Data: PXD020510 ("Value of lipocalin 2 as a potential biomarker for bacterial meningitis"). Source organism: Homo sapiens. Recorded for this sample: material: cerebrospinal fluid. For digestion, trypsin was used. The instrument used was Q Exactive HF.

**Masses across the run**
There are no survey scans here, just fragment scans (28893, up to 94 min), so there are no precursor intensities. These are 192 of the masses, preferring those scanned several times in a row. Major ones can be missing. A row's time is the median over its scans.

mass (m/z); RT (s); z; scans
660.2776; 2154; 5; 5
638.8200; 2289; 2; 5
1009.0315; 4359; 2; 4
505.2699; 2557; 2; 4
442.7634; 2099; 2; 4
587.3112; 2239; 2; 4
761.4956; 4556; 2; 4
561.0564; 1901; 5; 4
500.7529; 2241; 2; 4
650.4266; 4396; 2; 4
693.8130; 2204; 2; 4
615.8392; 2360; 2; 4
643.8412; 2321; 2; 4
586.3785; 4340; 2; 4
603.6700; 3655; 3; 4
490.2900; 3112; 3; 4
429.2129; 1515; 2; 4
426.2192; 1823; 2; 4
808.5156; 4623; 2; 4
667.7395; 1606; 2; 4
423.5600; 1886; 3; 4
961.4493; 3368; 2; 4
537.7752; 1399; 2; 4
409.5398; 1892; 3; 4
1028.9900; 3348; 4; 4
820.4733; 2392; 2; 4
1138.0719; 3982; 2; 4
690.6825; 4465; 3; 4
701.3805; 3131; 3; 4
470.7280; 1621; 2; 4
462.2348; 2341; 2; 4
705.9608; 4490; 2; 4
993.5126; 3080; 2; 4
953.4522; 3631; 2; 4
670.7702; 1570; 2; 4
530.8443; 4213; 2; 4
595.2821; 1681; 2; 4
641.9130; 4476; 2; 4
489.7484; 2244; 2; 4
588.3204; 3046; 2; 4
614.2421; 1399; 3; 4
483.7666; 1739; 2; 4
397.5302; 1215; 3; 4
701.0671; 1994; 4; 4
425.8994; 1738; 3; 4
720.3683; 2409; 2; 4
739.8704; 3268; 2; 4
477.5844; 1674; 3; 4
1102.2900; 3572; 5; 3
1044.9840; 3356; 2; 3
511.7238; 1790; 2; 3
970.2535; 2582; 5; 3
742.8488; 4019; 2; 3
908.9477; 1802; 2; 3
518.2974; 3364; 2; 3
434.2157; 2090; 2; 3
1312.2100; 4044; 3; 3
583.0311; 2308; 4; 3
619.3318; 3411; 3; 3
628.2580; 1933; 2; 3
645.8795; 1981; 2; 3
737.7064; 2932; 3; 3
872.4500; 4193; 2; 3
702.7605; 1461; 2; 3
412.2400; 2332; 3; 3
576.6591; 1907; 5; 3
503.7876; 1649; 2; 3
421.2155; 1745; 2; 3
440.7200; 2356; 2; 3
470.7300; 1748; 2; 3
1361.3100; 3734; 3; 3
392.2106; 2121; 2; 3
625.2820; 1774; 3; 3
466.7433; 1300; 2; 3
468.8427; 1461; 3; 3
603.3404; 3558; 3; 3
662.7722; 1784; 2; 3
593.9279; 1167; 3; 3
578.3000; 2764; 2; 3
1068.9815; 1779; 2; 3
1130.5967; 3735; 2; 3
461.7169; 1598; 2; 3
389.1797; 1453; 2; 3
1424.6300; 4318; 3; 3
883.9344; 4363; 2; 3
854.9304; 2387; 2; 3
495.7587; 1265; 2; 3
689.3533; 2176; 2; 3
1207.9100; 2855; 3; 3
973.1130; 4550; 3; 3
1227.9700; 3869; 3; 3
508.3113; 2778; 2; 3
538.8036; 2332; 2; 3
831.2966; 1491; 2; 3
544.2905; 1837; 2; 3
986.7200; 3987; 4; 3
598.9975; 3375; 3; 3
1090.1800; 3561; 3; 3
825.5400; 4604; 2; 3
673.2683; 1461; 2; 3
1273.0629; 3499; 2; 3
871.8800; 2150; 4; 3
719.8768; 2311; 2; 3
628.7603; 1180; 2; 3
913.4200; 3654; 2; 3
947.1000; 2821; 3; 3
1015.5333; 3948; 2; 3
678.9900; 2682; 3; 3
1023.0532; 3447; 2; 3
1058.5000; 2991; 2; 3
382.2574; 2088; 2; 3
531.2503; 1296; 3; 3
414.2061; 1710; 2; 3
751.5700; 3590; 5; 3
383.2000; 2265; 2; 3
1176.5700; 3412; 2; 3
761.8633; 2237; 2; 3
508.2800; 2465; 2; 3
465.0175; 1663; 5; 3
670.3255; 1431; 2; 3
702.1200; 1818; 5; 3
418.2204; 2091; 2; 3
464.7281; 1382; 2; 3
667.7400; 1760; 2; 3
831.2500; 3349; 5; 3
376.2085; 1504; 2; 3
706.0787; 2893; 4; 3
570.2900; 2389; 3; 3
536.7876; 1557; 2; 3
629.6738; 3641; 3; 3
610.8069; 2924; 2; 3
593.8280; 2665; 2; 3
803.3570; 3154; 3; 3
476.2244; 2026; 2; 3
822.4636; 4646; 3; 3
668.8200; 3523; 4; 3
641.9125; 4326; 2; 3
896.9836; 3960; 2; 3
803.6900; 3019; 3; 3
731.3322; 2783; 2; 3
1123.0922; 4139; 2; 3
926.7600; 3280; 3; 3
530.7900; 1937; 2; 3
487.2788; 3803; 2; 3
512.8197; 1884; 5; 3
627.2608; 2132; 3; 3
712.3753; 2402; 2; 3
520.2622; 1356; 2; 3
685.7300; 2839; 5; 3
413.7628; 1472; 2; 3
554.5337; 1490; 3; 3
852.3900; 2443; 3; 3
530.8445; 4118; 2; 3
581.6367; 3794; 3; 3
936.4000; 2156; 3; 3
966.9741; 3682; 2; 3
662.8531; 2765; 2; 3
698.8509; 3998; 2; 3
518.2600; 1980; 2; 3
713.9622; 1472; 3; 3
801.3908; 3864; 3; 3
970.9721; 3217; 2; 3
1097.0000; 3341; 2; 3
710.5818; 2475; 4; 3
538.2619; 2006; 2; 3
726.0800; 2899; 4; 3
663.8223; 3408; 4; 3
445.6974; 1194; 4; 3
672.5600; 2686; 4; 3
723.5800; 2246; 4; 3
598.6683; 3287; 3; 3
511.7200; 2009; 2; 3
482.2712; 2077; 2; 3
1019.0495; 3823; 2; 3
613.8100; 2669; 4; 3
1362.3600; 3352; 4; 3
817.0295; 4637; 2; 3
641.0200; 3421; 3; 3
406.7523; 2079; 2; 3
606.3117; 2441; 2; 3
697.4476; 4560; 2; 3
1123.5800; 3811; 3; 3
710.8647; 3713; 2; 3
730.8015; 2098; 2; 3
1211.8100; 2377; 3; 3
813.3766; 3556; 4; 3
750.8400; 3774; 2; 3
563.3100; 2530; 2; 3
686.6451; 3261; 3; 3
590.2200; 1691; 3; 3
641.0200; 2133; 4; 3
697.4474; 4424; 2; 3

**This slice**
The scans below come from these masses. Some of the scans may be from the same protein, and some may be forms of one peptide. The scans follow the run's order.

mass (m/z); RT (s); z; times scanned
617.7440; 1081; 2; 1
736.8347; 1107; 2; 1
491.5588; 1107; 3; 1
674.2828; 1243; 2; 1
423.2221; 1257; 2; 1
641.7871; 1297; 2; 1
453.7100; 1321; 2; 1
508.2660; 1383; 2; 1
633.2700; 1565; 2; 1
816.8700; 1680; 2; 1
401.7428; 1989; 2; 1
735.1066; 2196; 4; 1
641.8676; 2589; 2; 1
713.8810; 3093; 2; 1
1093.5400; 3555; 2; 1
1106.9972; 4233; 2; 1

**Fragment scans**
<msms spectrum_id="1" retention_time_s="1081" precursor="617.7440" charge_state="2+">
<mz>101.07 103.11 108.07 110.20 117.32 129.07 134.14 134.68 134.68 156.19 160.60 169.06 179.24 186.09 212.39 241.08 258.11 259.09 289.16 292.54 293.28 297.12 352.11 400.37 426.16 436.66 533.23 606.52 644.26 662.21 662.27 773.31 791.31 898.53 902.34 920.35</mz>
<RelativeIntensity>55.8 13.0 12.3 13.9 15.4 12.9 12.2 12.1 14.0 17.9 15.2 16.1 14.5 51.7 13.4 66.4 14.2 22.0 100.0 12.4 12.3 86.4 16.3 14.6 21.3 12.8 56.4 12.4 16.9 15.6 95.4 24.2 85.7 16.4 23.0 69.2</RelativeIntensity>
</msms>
Proposed sequence: EGQEEEEDNR
Confidence in the match: 0.99
Competing matches: none close
Marked peaks:
  101.07 imm Q
  169.06 b2-H2O
  186.09 internal GQ
  241.08 internal EE-H2O
  258.11 internal QE
  259.09 internal EE
  289.16 y2
  297.12 b3-H2O
  426.16 b4-H2O
  533.23 y4
  644.26 y5-H2O
  662.27 y5
  773.31 y6-H2O
  791.31 y6
  902.34 y7-H2O
  920.35 y7

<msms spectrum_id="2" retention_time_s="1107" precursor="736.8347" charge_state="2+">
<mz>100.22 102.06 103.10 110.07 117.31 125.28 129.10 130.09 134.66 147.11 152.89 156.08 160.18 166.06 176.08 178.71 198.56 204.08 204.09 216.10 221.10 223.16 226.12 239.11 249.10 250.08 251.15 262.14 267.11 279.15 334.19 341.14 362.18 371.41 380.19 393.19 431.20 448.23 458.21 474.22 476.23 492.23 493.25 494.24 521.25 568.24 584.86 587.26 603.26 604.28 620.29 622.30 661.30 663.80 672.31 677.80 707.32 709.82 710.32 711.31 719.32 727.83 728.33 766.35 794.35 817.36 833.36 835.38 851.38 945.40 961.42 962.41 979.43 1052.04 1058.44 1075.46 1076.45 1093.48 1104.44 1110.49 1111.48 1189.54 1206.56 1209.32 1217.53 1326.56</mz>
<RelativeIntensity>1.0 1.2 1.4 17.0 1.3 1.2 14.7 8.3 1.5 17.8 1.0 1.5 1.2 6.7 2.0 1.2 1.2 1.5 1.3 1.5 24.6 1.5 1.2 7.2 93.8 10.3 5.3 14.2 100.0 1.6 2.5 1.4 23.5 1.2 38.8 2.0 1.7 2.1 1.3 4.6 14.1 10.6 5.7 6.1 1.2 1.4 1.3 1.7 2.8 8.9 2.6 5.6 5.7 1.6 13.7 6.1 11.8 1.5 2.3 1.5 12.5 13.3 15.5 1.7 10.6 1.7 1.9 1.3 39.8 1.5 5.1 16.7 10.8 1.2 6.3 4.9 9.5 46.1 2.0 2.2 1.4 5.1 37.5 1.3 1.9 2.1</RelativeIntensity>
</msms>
Proposed sequence: EHLNQGSSQETDK
Confidence in the match: 0.99
Competing matches: none close
Marked peaks:
  102.06 a1
  110.07 imm H
  129.10 y1-H2O
  130.09 y1-NH3
  147.11 y1
  216.10 internal SQ
  223.16 internal HL-CO
  239.11 a2
  249.10 b2-H2O
  251.15 internal HL
  262.14 y2
  267.11 b2
  362.18 b3-H2O
  380.19 b3
  474.22 y4-H2O
  476.23 b4-H2O
  492.23 y4
  493.25 internal HLNQ
  494.24 b4
  603.26 y5-NH3
  604.28 b5-H2O
  620.29 y5
  622.30 b5
  661.30 b6-H2O
  663.80 y12-NH3++
  672.31 y12++
  707.32 y6
  727.83 precursor-H2O++
  728.33 precursor-NH3++
  766.35 b7
  794.35 y7
  833.36 y8-H2O
  835.38 b8-H2O
  851.38 y8
  961.42 y9-H2O
  962.41 y9-NH3
  979.43 y9
  1075.46 y10-H2O
  1076.45 y10-NH3
  1093.48 y10
  1110.49 b10
  1189.54 y11-NH3
  1206.56 y11
  1326.56 b12

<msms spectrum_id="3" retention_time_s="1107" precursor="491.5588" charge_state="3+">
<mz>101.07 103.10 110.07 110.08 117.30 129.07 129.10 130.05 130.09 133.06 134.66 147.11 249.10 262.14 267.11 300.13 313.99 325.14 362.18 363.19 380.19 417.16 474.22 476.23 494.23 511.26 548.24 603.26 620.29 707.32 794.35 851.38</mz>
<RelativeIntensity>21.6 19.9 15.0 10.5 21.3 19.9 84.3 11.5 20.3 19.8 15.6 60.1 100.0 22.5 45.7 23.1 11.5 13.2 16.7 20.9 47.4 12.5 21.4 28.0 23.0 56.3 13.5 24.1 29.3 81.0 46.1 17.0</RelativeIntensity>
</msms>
Same neutral mass as scan 2, in a different charge state and at about the same time. Shared peaks include that scan's b3, b4, y1, y2, y5, y6, y7 and y8.
Proposed sequence: EHLNQGSSQETDK
Confidence in the match: 0.99
Competing matches: none close
Marked peaks:
  101.07 imm Q
  110.07 imm H
  129.10 y1-H2O
  130.09 y1-NH3
  147.11 y1
  249.10 b2-H2O
  262.14 y2
  267.11 b2
  300.13 internal NQG
  362.18 b3-H2O
  363.19 y3
  380.19 b3
  474.22 y4-H2O
  476.23 b4-H2O
  494.23 b4
  603.26 y5-NH3
  620.29 y5
  707.32 y6
  794.35 y7
  851.38 y8

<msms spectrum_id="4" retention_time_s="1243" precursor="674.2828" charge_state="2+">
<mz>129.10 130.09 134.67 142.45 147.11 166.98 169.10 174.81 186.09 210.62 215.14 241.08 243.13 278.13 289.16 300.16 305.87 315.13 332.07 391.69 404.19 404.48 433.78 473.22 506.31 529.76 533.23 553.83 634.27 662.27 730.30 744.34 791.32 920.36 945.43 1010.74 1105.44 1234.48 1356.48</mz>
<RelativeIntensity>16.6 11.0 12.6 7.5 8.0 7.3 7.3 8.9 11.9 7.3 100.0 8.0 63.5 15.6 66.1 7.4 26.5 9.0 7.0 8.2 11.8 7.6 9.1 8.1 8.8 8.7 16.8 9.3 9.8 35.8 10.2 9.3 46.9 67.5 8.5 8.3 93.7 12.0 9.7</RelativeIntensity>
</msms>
Compared with scan 1, this peptide measures about 113.08 Da heavier. Shared peaks include scan 1's y2, y4, y5, y6 and y7.
Proposed sequence: LEGQEEEEDNR
Confidence in the match: 0.90
Competing matches: none close
Marked peaks:
  186.09 internal GQ
  215.14 a2
  243.13 b2
  289.16 y2
  300.16 b3
  315.13 internal EGQ
  404.19 y3
  533.23 y4
  662.27 y5
  791.32 y6
  920.36 y7
  1105.44 y9
  1234.48 y10

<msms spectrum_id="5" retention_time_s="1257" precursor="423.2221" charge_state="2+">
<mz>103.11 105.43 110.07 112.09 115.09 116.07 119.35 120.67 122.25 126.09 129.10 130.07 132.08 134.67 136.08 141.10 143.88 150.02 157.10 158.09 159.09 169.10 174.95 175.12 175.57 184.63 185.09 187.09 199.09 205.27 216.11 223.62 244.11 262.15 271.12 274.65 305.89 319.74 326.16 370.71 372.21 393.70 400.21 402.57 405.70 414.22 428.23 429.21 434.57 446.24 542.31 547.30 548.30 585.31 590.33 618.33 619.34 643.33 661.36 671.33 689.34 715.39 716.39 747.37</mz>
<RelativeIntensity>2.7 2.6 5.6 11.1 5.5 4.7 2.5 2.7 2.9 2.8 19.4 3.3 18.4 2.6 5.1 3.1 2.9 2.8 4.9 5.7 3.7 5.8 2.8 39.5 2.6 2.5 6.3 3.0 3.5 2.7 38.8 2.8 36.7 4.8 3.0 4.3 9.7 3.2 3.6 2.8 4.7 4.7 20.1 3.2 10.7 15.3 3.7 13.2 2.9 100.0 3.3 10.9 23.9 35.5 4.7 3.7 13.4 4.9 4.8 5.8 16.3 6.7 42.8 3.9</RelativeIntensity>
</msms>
Proposed sequence: GWRPSSR
Confidence in the match: 0.75
Competing matches: none close
Marked peaks:
  112.09 imm R-NH3
  157.10 internal PS-CO
  158.09 y1-NH3
  159.09 imm W
  175.12 y1
  185.09 internal PS
  216.11 a2
  223.62 y4++
  244.11 b2
  262.15 y2
  372.21 a3
  400.21 b3
  414.22 precursor-H2O++
  428.23 y4-H2O
  429.21 y4-NH3
  446.24 y4
  585.31 y5-NH3
  643.33 a6
  671.33 b6

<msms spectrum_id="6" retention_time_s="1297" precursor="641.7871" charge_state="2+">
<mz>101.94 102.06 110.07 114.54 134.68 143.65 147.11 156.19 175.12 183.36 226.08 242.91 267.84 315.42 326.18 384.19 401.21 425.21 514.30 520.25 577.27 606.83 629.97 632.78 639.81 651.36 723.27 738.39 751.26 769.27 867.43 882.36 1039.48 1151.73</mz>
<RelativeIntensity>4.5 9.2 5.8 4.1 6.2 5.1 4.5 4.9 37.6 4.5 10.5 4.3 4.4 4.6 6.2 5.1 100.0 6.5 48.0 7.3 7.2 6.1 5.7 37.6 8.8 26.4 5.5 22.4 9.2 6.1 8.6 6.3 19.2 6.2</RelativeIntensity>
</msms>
Proposed sequence: ENGDESHLPER
Confidence in the match: 0.99
Competing matches: none close
Marked peaks:
  102.06 a1
  110.07 imm H
  175.12 y1
  226.08 b2-H2O
  326.18 y5++
  384.19 y3-NH3
  401.21 y3
  425.21 y7-H2O++
  514.30 y4
  520.25 y9++
  577.27 y10++
  632.78 precursor-H2O++
  651.36 y5
  738.39 y6
  751.26 b7-H2O
  769.27 b7
  867.43 y7
  882.36 b8
  1039.48 y9

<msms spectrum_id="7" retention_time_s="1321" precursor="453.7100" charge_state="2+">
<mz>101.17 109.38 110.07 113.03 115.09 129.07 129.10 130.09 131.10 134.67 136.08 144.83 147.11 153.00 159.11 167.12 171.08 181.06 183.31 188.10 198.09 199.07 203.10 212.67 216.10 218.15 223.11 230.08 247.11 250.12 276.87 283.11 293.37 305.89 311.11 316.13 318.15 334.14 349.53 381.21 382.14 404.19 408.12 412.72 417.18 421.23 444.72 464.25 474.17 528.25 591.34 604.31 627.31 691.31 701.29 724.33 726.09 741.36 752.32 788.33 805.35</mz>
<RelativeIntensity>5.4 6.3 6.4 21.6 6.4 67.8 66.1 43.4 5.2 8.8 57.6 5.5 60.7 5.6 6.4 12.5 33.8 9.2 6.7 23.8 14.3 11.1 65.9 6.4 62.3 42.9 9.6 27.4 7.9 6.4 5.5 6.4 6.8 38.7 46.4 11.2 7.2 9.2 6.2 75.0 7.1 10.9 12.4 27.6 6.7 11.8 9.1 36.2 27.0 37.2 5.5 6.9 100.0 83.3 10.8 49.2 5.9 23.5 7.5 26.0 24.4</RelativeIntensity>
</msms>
Proposed sequence: TNYM[Oxidation]YAK
Confidence in the match: 0.90
Competing matches: none close
Marked peaks:
  129.10 y1-H2O
  130.09 y1-NH3
  136.08 imm Y
  147.11 y1
  188.10 a2
  198.09 b2-H2O
  199.07 b2-NH3
  216.10 b2
  218.15 y2
  381.21 y3
  382.14 internal M[Oxidation]YA
  464.25 y4-CH4SO
  474.17 internal YM[Oxidation]Y
  528.25 y4
  627.31 y5-CH4SO
  691.31 y5
  741.36 y6-CH4SO
  788.33 y6-NH3
  805.35 y6

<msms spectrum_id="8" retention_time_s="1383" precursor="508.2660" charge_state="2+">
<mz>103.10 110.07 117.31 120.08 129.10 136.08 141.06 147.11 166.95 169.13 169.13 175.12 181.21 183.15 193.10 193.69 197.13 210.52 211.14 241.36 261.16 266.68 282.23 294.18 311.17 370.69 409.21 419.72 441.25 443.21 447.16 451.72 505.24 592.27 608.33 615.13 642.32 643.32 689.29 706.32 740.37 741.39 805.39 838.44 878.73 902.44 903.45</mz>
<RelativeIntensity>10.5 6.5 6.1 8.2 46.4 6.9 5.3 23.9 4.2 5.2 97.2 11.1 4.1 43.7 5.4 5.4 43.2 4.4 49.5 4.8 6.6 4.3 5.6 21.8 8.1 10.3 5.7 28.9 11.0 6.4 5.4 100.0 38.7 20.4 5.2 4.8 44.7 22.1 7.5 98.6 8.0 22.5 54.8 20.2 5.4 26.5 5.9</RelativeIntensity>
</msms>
Proposed sequence: LPVNSPM[Oxidation]NK
Confidence in the match: 0.95
Competing matches: LPVNSP[Oxidation]MNK (prob. 0.05)
The peaks do not settle the modification site.
Marked peaks for the leading candidate:
  129.10 y1-H2O
  147.11 y1
  169.13 internal PV-CO
  183.15 a2
  197.13 internal PV
  211.14 b2
  261.16 y2
  311.17 internal PVN
  419.72 y8-CH4SO++
  441.25 y4-CH4SO
  443.21 y8-NH3++
  451.72 y8++
  505.24 y4
  592.27 y5
  642.32 y6-CH4SO
  689.29 y6-NH3
  706.32 y6
  741.39 y7-CH4SO
  805.39 y7
  838.44 y8-CH4SO
  902.44 y8

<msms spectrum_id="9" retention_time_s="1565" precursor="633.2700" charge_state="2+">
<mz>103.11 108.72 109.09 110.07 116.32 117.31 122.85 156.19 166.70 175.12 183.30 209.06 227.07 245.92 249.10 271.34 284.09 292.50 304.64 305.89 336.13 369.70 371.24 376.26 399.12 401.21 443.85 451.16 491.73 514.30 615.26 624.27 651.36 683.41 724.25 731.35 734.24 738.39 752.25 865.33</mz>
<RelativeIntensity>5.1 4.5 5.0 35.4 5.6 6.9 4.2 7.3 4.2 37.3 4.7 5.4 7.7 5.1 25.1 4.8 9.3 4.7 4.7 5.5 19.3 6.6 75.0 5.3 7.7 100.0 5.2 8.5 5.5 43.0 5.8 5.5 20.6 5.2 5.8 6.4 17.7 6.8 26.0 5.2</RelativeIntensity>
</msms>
Compared with scan 6, the neutral mass is about 17.03 Da lighter. Recurring here: that scan's y1, y3, y4, y5 and y6. Shifted by that mass: that scan's b7 to 752.25, b8 to 865.33.
Proposed sequence: EN[Ammonia-loss]GDESHLPER
Confidence in the match: 0.75
Competing matches: none close
Marked peaks:
  110.07 imm H
  175.12 y1
  209.06 b2-H2O
  227.07 b2
  284.09 b3
  369.70 y6++
  399.12 b4
  401.21 y3
  491.73 y8++
  514.30 y4
  624.27 precursor-H2O++
  651.36 y5
  724.25 a7
  734.24 b7-H2O
  738.39 y6
  752.25 b7
  865.33 b8

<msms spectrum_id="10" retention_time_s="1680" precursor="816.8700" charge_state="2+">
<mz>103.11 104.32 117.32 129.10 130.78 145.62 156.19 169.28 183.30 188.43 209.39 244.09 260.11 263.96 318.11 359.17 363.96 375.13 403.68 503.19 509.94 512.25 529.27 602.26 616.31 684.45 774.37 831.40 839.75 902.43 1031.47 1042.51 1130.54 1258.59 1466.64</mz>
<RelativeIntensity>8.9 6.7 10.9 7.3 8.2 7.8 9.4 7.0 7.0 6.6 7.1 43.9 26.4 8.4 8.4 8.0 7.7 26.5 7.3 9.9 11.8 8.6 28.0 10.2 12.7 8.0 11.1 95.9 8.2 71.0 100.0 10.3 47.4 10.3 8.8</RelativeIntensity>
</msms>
Proposed sequence: GGEMQVEAGGTSPAGER
Confidence in the match: 0.99
Competing matches: none close
Marked peaks:
  244.09 b3
  260.11 internal MQ
  318.11 internal GEM
  359.17 internal MQV
  375.13 b4
  503.19 b5
  512.25 y5-NH3
  529.27 y5
  602.26 b6
  616.31 y6
  774.37 y8
  831.40 y9
  902.43 y10
  1031.47 y11
  1130.54 y12

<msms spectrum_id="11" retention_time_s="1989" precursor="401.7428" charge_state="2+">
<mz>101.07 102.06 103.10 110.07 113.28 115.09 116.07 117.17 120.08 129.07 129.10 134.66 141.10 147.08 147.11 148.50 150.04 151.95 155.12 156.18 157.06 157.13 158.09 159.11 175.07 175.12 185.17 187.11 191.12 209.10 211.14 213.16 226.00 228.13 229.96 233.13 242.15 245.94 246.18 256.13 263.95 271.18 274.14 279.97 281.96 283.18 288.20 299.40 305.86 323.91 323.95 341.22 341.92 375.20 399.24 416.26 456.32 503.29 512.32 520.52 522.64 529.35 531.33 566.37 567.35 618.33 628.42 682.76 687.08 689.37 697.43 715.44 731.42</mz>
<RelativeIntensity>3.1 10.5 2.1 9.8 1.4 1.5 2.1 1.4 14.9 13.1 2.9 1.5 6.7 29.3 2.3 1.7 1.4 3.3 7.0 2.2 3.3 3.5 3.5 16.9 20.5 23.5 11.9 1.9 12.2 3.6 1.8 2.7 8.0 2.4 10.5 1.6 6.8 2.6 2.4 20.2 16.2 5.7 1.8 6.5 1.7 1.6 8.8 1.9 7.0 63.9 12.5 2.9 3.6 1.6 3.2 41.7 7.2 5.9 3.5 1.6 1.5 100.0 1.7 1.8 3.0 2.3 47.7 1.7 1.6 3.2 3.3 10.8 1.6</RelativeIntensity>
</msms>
Proposed sequence: SSVLQLR
Confidence in the match: 0.99
Competing matches: none close
Marked peaks:
  101.07 imm Q
  147.08 a2
  157.06 b2-H2O
  158.09 y1-NH3
  159.11 internal SV-CO
  175.07 b2
  175.12 y1
  185.17 internal VL-CO
  187.11 internal SV
  213.16 internal VL
  242.15 internal LQ
  256.13 b3-H2O
  271.18 y2-NH3
  274.14 b3
  288.20 y2
  341.22 internal VLQ
  399.24 y3-NH3
  416.26 y3
  512.32 y4-NH3
  529.35 y4
  628.42 y5
  697.43 y6-H2O
  715.44 y6

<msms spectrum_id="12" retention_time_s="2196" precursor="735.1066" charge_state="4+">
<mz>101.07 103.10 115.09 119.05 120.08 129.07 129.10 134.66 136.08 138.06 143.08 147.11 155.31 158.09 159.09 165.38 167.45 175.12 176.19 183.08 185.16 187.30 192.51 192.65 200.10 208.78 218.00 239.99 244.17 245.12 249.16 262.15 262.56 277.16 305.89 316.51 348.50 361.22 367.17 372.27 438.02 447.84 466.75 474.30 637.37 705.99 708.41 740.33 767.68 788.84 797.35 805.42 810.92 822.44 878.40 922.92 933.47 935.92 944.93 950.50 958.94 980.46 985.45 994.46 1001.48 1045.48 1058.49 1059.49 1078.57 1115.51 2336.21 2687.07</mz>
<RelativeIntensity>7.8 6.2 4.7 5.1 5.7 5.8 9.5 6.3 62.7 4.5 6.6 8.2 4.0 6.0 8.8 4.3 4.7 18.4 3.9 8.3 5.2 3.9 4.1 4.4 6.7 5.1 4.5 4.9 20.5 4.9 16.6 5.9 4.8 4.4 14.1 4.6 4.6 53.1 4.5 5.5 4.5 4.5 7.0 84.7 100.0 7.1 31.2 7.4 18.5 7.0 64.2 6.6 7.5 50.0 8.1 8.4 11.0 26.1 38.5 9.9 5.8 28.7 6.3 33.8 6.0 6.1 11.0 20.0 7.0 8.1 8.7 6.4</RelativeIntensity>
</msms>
Proposed sequence: W[+15.9949]TGRPTCRDTSCVNPPTVQNAYIVSR
Confidence in the match: 0.20
Competing matches: WTGRP[+15.9949]TCRDTSCVNPPTVQNAYIVSR (prob. 0.15)
The peaks do not settle the modification site.
Marked peaks for the leading candidate:
  101.07 imm Q
  136.08 imm Y
  158.09 y1-NH3
  159.09 imm W
  175.12 y1
  245.12 y2-NH3
  249.16 internal YI-CO
  262.15 y2
  277.16 internal YI
  361.22 y3
  466.75 y8-H2O++
  474.30 y4
  637.37 y5
  705.99 b19+++
  708.41 y6
  740.33 b13++
  767.68 b21+++
  788.84 b14-NH3++
  797.35 b14++
  805.42 y7-NH3
  822.44 y7
  933.47 y8-NH3
  935.92 b17-H2O++
  944.93 b17++
  950.50 y8
  985.45 b18-H2O++
  994.46 b18++
  1058.49 b19++
  1115.51 b20++

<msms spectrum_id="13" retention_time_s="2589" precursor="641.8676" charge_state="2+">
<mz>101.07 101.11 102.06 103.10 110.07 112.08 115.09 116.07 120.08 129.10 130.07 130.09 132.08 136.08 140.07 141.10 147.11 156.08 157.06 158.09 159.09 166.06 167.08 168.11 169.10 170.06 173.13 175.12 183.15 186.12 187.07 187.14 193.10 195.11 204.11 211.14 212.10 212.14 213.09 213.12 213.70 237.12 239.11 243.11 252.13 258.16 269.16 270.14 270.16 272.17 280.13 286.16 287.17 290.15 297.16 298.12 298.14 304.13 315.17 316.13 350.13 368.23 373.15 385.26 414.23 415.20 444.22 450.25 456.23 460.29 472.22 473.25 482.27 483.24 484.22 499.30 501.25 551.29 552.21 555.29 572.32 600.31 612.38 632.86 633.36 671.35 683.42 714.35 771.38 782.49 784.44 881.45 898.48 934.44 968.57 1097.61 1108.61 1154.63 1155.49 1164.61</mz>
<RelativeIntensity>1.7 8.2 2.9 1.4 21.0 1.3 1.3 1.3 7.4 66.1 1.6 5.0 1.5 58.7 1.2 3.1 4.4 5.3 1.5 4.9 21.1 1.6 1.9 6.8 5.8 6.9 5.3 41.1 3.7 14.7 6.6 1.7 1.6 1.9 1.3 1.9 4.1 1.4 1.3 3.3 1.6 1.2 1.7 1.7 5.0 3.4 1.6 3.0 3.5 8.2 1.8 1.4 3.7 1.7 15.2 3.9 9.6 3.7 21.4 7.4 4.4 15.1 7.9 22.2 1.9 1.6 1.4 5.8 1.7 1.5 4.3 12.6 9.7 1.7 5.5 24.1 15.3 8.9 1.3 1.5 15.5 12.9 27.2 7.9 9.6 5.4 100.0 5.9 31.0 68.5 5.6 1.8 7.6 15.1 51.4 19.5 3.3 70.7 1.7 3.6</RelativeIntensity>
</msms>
Proposed sequence: KGEWVALNPLR
Confidence in the match: 0.99
Competing matches: none close
Marked peaks:
  101.11 a1
  102.06 imm E
  158.09 y1-NH3
  159.09 imm W
  168.11 b2-H2O
  169.10 b2-NH3
  175.12 y1
  183.15 internal PL-CO
  186.12 b2
  187.07 internal GE
  211.14 internal PL
  212.10 internal NP
  258.16 internal WV-CO
  286.16 internal WV
  287.17 a3
  297.16 b3-H2O
  298.12 internal EW-H2O
  298.14 b3-NH3
  315.17 b3
  316.13 internal EW
  368.23 y3-NH3
  373.15 internal GEW
  385.26 y3
  415.20 internal EWV
  472.22 internal GEWV
  473.25 a4
  482.27 y4-NH3
  483.24 b4-H2O
  484.22 b4-NH3
  499.30 y4
  501.25 b4
  572.32 a5
  600.31 b5
  612.38 y5
  632.86 precursor-H2O++
  633.36 precursor-NH3++
  671.35 b6
  683.42 y6
  782.49 y7
  784.44 b7
  881.45 b8-NH3
  898.48 b8
  968.57 y8
  1097.61 y9
  1108.61 b10
  1154.63 y10

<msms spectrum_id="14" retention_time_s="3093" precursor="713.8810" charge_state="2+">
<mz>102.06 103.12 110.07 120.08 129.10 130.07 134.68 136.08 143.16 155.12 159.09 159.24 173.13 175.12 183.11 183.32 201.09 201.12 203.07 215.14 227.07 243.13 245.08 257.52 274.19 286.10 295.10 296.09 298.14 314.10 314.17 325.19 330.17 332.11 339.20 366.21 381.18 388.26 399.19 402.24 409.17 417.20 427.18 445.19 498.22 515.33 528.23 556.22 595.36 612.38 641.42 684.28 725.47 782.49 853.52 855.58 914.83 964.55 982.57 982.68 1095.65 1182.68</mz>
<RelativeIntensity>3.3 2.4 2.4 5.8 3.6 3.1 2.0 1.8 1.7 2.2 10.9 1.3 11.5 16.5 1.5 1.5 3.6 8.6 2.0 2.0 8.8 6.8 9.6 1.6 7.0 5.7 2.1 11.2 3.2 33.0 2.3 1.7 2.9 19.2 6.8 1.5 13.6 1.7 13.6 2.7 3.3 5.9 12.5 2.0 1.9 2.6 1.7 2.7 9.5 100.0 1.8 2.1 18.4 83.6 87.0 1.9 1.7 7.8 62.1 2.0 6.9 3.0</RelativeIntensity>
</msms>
Proposed sequence: EDSLEAGLPLQVR
Confidence in the match: 0.99
Competing matches: none close
Marked peaks:
  102.06 a1
  173.13 internal SL-CO
  175.12 y1
  183.11 internal SL-H2O
  201.09 internal EA
  201.12 internal SL
  203.07 internal DS
  215.14 internal LE-CO
  227.07 b2-H2O
  243.13 internal LE
  245.08 b2
  274.19 y2
  314.10 b3-H2O
  314.17 internal LEA
  330.17 internal SLE
  332.11 b3
  339.20 internal PLQ
  402.24 y3
  417.20 a4
  427.18 b4-H2O
  445.19 b4
  515.33 y4
  556.22 b5-H2O
  595.36 y5-NH3
  612.38 y5
  684.28 b7-H2O
  725.47 y6
  782.49 y7
  853.52 y8
  964.55 y9-H2O
  982.57 y9
  1095.65 y10
  1182.68 y11

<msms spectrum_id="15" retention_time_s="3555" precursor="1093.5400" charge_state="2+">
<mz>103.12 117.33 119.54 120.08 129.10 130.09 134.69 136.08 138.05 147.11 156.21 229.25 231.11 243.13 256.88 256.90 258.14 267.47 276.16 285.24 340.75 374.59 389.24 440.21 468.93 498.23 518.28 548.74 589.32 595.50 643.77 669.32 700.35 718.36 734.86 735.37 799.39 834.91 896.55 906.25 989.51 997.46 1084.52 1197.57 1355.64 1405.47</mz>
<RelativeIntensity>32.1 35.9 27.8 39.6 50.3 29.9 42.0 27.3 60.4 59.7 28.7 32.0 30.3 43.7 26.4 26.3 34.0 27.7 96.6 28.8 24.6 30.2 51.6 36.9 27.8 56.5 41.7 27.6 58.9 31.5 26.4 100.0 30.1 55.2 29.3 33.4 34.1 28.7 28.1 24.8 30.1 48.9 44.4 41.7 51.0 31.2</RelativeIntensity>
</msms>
Proposed sequence: RPEDQELESLSAIEAELEK
Confidence in the match: 0.99
Competing matches: none close
Marked peaks:
  129.10 y1-H2O
  130.09 y1-NH3
  147.11 y1
  243.13 internal EL
  258.14 y2-H2O
  276.16 y2
  389.24 y3
  498.23 b4
  518.28 y4
  589.32 y5
  669.32 b12-H2O++
  700.35 y6-H2O
  718.36 y6
  734.86 b13++
  799.39 b14++
  834.91 b15++
  989.51 y9
  997.46 b8
  1197.57 b10
  1355.64 b12

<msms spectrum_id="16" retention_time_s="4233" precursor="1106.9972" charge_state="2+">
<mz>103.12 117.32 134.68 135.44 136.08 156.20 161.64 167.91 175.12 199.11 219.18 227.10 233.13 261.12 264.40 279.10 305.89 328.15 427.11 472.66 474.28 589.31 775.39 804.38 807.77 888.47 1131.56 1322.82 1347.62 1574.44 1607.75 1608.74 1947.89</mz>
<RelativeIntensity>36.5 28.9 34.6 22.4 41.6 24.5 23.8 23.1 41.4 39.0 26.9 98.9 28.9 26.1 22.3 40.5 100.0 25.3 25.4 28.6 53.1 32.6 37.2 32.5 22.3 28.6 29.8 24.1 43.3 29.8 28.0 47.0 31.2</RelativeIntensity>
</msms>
Proposed sequence: YDTPEPYSEQDLWDWLR
Confidence in the match: 0.99
Competing matches: none close
Marked peaks:
  136.08 imm Y
  175.12 y1
  279.10 b2
  328.15 internal TPE
  474.28 y3
  589.31 y4
  775.39 y5
  804.38 y12++
  888.47 y6
  1131.56 y8
  1347.62 y10
  1607.75 y12
  1608.74 y12 iso1

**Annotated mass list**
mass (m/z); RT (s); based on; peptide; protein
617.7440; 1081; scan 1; EGQEEEEDNR; CHGA
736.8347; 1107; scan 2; EHLNQGSSQETDK; SCG2
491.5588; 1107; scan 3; EHLNQGSSQETDK; SCG2
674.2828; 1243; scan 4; LEGQEEEEDNR; CHGA
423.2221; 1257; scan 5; GWRPSSR (uncertain); CHGA, if the peptide is right
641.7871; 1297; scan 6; ENGDESHLPER; SCG2
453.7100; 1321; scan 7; TNYM[Oxidation]YAK; NPTX1
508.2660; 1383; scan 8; LPVNSPM[Oxidation]NK (site uncertain); CHGA
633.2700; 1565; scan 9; EN[Ammonia-loss]GDESHLPER (uncertain); SCG2, if the peptide is right
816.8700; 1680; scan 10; GGEMQVEAGGTSPAGER; SORCS3
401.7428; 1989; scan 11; SSVLQLR; NPTX1
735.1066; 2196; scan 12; W[+15.9949]TGRPTCRDTSCVNPPTVQNAYIVSR (only a guess); CFH, if the peptide is right
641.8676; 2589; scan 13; KGEWVALNPLR; CFH
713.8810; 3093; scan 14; EDSLEAGLPLQVR; CHGA
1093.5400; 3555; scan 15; RPEDQELESLSAIEAELEK; CHGA
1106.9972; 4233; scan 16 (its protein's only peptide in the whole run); YDTPEPYSEQDLWDWLR; NXPH1 (rests on one peptide)

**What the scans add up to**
- Scans 1, 4, 8, 14 and 15: 5 peptides of Chromogranin-A (CHGA, P10645). These scans cover residues 19-27, 358-368, 400-412 and 428-446 of its 457 residues. Scan 5 may belong here too.
- Scans 2, 3 and 6: 2 peptides of Secretogranin-2 (SCG2, P13521). These scans cover residues 92-102 and 549-561 of its 617 residues. Scan 9 may belong here too.
- Scans 7 and 11: 2 peptides of Neuronal pentraxin-1 (NPTX1, Q15818). These scans cover residues 56-62 and 236-242 of its 432 residues.